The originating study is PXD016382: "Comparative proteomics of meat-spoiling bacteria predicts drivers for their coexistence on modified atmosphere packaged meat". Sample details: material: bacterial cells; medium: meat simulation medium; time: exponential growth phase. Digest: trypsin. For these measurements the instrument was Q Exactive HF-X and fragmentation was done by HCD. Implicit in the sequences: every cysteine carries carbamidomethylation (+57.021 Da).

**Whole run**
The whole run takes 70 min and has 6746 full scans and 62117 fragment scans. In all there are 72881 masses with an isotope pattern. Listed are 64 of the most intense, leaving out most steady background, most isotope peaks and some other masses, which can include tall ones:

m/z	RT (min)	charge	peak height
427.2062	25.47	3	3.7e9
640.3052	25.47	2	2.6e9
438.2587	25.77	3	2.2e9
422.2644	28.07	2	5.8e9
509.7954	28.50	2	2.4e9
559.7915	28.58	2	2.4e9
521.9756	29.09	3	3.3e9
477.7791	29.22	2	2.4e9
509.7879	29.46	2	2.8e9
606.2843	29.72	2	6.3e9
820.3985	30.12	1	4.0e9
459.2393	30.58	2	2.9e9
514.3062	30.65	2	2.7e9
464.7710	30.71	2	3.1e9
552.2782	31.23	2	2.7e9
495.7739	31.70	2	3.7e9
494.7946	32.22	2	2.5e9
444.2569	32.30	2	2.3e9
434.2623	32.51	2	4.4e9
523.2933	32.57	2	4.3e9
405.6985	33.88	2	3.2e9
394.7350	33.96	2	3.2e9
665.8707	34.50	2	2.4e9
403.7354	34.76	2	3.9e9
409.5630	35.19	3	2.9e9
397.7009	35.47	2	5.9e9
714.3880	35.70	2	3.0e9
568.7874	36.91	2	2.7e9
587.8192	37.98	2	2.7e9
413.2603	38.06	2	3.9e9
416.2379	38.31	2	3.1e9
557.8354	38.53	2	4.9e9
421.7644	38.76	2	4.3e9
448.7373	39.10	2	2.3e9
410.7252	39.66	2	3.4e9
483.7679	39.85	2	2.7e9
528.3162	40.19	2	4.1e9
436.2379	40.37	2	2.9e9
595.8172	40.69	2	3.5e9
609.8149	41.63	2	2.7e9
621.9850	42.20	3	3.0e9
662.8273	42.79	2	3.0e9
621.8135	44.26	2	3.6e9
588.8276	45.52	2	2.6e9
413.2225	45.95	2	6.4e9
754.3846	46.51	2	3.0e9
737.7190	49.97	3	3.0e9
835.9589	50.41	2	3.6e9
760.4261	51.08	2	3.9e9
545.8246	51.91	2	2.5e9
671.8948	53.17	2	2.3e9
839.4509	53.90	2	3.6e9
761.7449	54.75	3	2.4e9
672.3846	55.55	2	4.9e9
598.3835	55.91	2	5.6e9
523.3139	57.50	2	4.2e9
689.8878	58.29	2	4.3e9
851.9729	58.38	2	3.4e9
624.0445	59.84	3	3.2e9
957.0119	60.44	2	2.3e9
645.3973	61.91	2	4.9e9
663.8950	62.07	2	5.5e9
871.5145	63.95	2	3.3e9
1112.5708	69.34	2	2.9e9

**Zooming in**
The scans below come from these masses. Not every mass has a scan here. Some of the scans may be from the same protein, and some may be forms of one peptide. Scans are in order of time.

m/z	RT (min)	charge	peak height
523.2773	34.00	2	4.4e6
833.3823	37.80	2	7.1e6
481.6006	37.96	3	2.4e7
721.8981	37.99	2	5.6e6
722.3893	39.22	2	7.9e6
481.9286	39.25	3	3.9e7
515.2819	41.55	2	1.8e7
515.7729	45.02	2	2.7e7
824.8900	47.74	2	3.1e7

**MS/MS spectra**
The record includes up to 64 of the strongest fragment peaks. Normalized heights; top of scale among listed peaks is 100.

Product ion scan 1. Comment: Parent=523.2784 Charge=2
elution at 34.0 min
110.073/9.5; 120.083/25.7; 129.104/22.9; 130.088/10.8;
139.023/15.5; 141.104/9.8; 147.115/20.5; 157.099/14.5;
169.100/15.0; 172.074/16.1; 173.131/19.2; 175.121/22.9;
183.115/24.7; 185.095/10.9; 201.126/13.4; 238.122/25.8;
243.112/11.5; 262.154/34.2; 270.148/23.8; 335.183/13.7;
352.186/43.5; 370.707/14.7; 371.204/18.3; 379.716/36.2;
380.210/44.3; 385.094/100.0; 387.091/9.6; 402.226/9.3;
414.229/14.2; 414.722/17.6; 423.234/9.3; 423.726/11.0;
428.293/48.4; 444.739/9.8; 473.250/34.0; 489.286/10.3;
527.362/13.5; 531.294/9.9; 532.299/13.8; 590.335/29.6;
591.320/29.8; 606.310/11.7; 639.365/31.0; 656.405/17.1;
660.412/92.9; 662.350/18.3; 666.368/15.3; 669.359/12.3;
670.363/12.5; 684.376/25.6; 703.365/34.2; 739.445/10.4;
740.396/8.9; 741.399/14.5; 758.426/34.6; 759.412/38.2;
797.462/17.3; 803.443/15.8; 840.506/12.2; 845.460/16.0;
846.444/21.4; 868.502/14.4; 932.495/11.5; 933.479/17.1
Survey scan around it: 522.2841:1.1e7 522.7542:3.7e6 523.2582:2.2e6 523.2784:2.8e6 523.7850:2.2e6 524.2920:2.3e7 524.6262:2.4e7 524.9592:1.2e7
Annotation:
428.293 y(4)
129.104 y(1)-18
147.115 y(1)
656.405 y(6)
172.074 b(2)
803.443 y(7)
527.362 y(5)
243.112 b(3)
130.088 y(1)-17
739.445 y(7)-64
402.226 y(7)^2
Sequences that fit:
- NGAM(ox)EVPAIK [90%]
From: Phosphoglucosamine mutase (glmM, A0A2R7ZWE5)
Looks chimeric with: LSSPATLNSR [z=2] - y(1) 175.121, b(2) 201.126, y(2) 262.154, y(4) 489.286, y(5) 590.335, y(7) 758.426, y(8) 845.460, y(9) 932.495

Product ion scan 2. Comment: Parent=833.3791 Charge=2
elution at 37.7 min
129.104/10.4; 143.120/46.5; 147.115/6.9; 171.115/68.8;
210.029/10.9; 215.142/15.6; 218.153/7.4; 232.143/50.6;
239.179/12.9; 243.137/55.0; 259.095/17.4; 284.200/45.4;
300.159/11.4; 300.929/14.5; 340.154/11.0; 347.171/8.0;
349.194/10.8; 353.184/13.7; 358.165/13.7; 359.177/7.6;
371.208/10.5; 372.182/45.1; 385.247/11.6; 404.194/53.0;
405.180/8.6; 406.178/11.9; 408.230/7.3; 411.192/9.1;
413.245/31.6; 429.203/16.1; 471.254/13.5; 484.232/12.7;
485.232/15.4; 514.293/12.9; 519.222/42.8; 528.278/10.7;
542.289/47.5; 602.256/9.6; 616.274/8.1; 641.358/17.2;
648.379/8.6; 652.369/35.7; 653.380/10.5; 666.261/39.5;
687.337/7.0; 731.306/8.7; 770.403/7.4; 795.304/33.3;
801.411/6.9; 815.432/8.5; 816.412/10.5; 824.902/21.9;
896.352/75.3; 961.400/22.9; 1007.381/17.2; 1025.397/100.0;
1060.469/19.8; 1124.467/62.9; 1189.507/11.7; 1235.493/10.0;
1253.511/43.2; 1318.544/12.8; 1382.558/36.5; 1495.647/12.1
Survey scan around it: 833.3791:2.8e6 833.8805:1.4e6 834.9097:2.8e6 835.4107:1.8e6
Annotation:
1025.397 y(9)
896.352 y(8)
171.115 b(2)
1124.467 y(10)
243.137 internal-IE
404.194 y(4)
232.143 y(2)
542.289 b(5)
143.120 a(2)
284.200 b(3)
372.182 internal-IEE
1253.511 y(11)
519.222 y(5)
666.261 y(6)
1382.558 y(12)
795.304 y(7)
413.245 b(4)
961.400 y(9)-64
1060.469 y(10)-64
259.095 internal-EE
1007.381 y(9)-18
641.358 b(6)
215.142 internal-IE-28
358.165 internal-EEV
471.254 internal-VIEE
514.293 a(5)
1495.647 y(13)
1189.507 y(11)-64
385.247 a(4)
340.154 internal-EEV-18
1235.493 y(11)-18
602.256 y(6)-64
731.306 y(7)-64
347.171 y(3)
770.403 b(7)
Sequences that fit:
- AVIEEVETEM(ox)N(deam)GDGR [98%]
From: Phosphoglucosamine mutase (glmM, A0A2R7ZWE5)

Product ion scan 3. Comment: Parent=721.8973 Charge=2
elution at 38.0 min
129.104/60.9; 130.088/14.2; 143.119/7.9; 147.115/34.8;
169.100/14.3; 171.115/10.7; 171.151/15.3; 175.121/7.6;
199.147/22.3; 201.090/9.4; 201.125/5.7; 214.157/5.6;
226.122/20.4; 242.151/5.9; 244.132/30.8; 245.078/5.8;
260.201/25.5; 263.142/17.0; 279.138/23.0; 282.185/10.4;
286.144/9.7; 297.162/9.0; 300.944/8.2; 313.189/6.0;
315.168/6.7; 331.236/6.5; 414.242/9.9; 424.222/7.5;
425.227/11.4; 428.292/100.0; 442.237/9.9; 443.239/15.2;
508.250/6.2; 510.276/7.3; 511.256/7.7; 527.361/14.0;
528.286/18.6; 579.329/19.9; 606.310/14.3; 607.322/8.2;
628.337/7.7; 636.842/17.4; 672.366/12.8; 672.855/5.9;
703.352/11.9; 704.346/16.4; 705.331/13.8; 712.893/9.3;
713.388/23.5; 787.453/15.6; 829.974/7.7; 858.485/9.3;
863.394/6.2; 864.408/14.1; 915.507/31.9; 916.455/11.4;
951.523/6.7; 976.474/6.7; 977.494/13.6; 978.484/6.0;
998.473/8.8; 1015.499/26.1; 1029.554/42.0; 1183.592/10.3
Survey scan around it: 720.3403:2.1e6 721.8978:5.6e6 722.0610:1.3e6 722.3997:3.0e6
Against scan 1, this peptide measures about 397.24 Da heavier. The peaks in common include scan 1's y(1), y(4) and y(5).
Annotation:
428.292 y(4)
129.104 y(1)-18
1029.554 y(10)
147.115 y(1)
915.507 y(9)
244.132 internal-DK
1015.499 b(10)
260.201 y(2)
713.388 precursor-17^2
579.329 y(11)^2
528.286 b(5)
636.842 y(12)^2
787.453 y(7)
169.100 internal-PA
130.088 y(1)-17
527.361 y(5)
672.366 y(13)^2
171.115 b(2)
282.185 internal-PAI
1183.592 b(12)
414.242 b(4)
286.144 b(3)
858.485 y(8)
712.893 precursor-18^2
998.473 b(10)-17
143.119 a(2)
628.337 y(12)-17^2
511.256 b(5)-17
510.276 b(5)-18
315.168 internal-ADK
331.236 y(3)
508.250 b(10)^2
Sequences that fit:
- VADKNGAMEVPAIK [99%]
From: Phosphoglucosamine mutase (glmM, A0A2R7ZWE5)

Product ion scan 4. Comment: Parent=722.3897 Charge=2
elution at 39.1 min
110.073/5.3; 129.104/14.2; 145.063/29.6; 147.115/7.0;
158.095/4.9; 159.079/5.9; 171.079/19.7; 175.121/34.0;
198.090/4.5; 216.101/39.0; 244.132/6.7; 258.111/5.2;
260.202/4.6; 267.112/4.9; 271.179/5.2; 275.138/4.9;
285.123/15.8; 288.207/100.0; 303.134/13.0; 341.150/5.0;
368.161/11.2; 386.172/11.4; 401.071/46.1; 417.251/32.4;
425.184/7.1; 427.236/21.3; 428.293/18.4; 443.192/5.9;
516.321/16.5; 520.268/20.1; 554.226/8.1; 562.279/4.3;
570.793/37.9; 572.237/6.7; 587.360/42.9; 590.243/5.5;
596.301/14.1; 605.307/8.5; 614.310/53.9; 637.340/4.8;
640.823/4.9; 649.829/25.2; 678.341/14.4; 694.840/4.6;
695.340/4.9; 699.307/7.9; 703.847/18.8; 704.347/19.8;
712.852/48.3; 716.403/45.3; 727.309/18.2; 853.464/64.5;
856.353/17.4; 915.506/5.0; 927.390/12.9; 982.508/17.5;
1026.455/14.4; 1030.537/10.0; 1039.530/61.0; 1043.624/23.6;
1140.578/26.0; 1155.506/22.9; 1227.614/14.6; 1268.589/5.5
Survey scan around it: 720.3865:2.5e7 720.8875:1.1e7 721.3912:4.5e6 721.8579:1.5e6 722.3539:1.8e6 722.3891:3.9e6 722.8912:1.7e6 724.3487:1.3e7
Compared with scan 3, the neutral mass is about 0.98 Da heavier. Shared peaks include scan 3's y(1), y(2), y(4) and y(9). Shifted by that mass, divided by the ion's charge: that scan's y(10) to 1030.537, y(12)^2 to 637.340.
Annotation:
428.293 y(4)
129.104 y(1)-18
386.172 b(8)-17^2
1030.537 y(10)
147.115 y(1)
915.506 y(9)
640.823 b(13)-17^2
637.340 y(12)^2
260.202 y(2)
Sequences that fit:
- VADKN(deam)GAMEVPAIK [60%]
From: Phosphoglucosamine mutase (glmM, A0A2R7ZWE5), if the peptide is right

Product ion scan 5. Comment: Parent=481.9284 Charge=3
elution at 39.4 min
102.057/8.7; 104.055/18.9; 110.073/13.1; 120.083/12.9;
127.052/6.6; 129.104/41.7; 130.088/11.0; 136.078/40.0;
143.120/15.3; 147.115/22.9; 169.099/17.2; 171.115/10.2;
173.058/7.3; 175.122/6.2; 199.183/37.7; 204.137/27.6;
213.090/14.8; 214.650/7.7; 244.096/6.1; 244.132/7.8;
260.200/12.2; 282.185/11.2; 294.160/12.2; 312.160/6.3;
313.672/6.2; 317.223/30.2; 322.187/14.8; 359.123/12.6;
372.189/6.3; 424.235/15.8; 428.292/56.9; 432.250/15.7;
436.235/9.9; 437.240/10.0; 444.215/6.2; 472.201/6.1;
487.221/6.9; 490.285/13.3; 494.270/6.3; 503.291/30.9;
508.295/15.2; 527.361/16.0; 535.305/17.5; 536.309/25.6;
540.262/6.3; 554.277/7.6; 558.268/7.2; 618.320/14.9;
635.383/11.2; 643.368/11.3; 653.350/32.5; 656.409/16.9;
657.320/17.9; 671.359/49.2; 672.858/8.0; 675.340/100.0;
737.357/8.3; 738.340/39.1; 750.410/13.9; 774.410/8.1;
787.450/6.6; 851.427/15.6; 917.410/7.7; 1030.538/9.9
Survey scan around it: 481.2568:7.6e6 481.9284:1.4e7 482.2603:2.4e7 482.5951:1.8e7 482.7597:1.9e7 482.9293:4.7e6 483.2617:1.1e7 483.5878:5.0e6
Against scan 3, this peptide measures about 0.98 Da heavier. Recurring here: that scan's b(2), y(1), y(2), y(4), y(5) and y(7). Moved by the same mass, divided by the ion's charge: scan 3's y(10) to 1030.538, y(13)^2 to 672.858.
Annotation:
428.292 y(4)
129.104 y(1)-18
147.115 y(1)
104.055 imm. M
656.409 y(6)
527.361 y(5)
143.120 a(2)
260.200 y(2)
282.185 internal-PAI
130.088 y(1)-17
171.115 b(2)
1030.538 y(10)
102.057 imm. E
672.858 y(13)^2
214.650 y(4)^2
917.410 b(9)
787.450 y(7)
244.096 internal-N(deam)GA
Sequences that fit:
- VADKN(deam)GAMEVPAIK [95%]
From: Phosphoglucosamine mutase (glmM, A0A2R7ZWE5)

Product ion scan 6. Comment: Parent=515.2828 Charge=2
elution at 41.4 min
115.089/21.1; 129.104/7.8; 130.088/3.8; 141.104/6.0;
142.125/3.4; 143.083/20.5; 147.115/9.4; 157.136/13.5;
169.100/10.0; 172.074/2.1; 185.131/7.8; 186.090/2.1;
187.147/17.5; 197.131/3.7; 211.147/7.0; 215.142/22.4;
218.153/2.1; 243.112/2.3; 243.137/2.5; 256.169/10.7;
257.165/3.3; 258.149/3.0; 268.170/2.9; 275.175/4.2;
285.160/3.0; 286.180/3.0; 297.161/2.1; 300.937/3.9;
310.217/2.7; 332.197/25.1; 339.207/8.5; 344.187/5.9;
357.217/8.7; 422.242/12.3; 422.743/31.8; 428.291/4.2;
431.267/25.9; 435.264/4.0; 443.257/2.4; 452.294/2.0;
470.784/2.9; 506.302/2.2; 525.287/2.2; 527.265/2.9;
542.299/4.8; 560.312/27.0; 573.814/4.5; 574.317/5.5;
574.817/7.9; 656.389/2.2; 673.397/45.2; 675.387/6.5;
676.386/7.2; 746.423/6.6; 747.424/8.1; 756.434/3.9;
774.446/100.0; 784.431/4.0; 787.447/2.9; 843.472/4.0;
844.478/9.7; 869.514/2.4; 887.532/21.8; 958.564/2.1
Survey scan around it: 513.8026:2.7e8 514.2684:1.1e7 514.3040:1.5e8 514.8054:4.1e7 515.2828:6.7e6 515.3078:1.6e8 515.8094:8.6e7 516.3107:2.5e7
Against scan 1, the neutral mass is about 15.99 Da lighter. The peaks in common include scan 1's b(2), b(3), y(1) and y(4). Moved by the same mass: that scan's y(7) to 787.447.
Annotation:
147.115 y(1)
129.104 y(1)-18
428.291 y(4)
130.088 y(1)-17
787.447 y(7)
243.112 b(3)
172.074 b(2)
Sequences that fit:
- NGAMEVPAIK [90%]
From: Phosphoglucosamine mutase (glmM, A0A2R7ZWE5)

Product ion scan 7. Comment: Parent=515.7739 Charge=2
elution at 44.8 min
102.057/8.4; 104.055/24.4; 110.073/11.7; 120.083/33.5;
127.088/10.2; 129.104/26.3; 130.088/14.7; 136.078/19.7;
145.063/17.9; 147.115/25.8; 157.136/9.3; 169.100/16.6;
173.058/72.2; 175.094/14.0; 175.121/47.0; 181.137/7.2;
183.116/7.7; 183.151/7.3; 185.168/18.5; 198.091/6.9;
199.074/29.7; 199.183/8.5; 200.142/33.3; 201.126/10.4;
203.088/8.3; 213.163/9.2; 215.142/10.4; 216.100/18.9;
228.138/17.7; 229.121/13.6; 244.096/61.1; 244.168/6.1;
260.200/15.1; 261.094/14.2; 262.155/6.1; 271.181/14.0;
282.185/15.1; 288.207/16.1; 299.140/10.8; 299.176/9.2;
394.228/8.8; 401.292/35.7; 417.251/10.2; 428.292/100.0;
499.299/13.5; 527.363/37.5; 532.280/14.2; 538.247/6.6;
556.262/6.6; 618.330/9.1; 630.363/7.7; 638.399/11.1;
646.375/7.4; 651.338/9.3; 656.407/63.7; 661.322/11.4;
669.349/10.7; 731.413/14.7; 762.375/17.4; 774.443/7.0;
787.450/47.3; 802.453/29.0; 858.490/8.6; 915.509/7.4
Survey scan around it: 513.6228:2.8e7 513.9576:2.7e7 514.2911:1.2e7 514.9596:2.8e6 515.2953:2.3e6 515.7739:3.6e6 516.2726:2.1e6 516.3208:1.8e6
Against scan 6, the neutral mass is about 0.98 Da heavier. Shared peaks include that scan's y(1), y(4) and y(7). Moved by the same mass: that scan's b(2) to 173.058, b(3) to 244.096.
Annotation:
428.292 y(4)
173.058 b(2)
656.407 y(6)
244.096 b(3)
787.450 y(7)
527.363 y(5)
129.104 y(1)-18
147.115 y(1)
104.055 imm. M
216.100 a(3)
145.063 a(2)
169.100 internal-PA
282.185 internal-PAI
260.200 y(2)
130.088 y(1)-17
261.094 internal-ME
175.094 internal-AM-28
229.121 internal-EV
638.399 y(6)-18
201.126 internal-EV-28
394.228 y(7)^2
858.490 y(8)
102.057 imm. E
203.088 internal-AM
915.509 y(9)
Sequences that fit:
- N(deam)GAMEVPAIK [99%]
From: Phosphoglucosamine mutase (glmM, A0A2R7ZWE5)

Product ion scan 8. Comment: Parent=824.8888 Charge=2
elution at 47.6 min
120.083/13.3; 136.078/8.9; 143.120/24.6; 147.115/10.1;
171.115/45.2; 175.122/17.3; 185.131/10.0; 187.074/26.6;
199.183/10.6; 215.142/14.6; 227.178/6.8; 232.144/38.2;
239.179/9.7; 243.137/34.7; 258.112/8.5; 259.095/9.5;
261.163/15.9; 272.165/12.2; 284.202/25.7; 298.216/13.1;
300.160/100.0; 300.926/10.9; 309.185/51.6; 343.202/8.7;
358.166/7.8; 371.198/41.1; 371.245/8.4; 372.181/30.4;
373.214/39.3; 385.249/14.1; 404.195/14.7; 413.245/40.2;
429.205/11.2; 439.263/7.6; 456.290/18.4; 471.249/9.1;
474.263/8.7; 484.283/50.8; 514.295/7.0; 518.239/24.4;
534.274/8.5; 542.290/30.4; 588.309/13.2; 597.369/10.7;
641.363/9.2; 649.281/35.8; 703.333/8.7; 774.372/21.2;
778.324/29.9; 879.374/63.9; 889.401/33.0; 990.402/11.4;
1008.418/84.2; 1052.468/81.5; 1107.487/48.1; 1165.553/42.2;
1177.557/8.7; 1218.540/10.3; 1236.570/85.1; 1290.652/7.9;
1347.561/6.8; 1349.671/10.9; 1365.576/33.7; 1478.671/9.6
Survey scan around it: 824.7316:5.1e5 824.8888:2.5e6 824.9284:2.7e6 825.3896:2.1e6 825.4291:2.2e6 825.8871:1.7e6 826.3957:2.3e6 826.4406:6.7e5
Relative to scan 2, the neutral mass is about 16.98 Da lighter. Shared peaks include scan 2's b(2), b(3), b(4), b(5), b(6), y(2) and y(4). Shifted by that mass: that scan's y(6) to 649.281, y(7) to 778.324, y(8) to 879.374, y(9) to 1008.418, y(10) to 1107.487.
Annotation:
1008.418 y(9)
879.374 y(8)
1107.487 y(10)
171.115 b(2)
413.245 b(4)
232.144 y(2)
649.281 y(6)
1365.576 y(12)
542.290 b(5)
372.181 internal-IEE
778.324 y(7)
284.202 b(3)
143.120 a(2)
518.239 y(5)
175.122 y(1)
404.195 y(4)
385.249 a(4)
990.402 y(9)-18
1478.671 y(13)
641.363 b(6)
471.249 internal-VIEE
358.166 internal-EEV
514.295 a(5)
1347.561 y(12)-18
Sequences that fit:
- AVIEEVETEMNGDGR [99%]
From: Phosphoglucosamine mutase (glmM, A0A2R7ZWE5)
Looks chimeric with: GEIIAIYDADNTPEK [z=2] - y(1) 147.115, b(2) 187.074, b(3) 300.160, y(3) 373.214, y(4) 474.263, b(5) 484.283, y(5) 588.309, b(6) 597.369, y(6) 703.333, y(7) 774.372, y(8) 889.401, y(9) 1052.468, y(10) 1165.553, y(12) 1349.671

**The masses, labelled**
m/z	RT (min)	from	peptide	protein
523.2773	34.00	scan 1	NGAM(ox)EVPAIK	glmM
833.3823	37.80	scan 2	AVIEEVETEM(ox)N(deam)GDGR	glmM
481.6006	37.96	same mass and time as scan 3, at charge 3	VADKNGAMEVPAIK	glmM
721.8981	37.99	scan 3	VADKNGAMEVPAIK	glmM
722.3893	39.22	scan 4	VADKN(deam)GAMEVPAIK (uncertain)	glmM, if the peptide is right
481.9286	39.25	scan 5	VADKN(deam)GAMEVPAIK	glmM
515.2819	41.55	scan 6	NGAMEVPAIK	glmM
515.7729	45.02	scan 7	N(deam)GAMEVPAIK	glmM
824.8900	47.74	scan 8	AVIEEVETEMNGDGR	glmM

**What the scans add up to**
- Scans 1, 2, 3, 5, 6, 7 and 8: 3 peptides of Phosphoglucosamine mutase (glmM, A0A2R7ZWE5). These scans cover residues 381-409 of its 452 residues. Scan 4 may belong here too.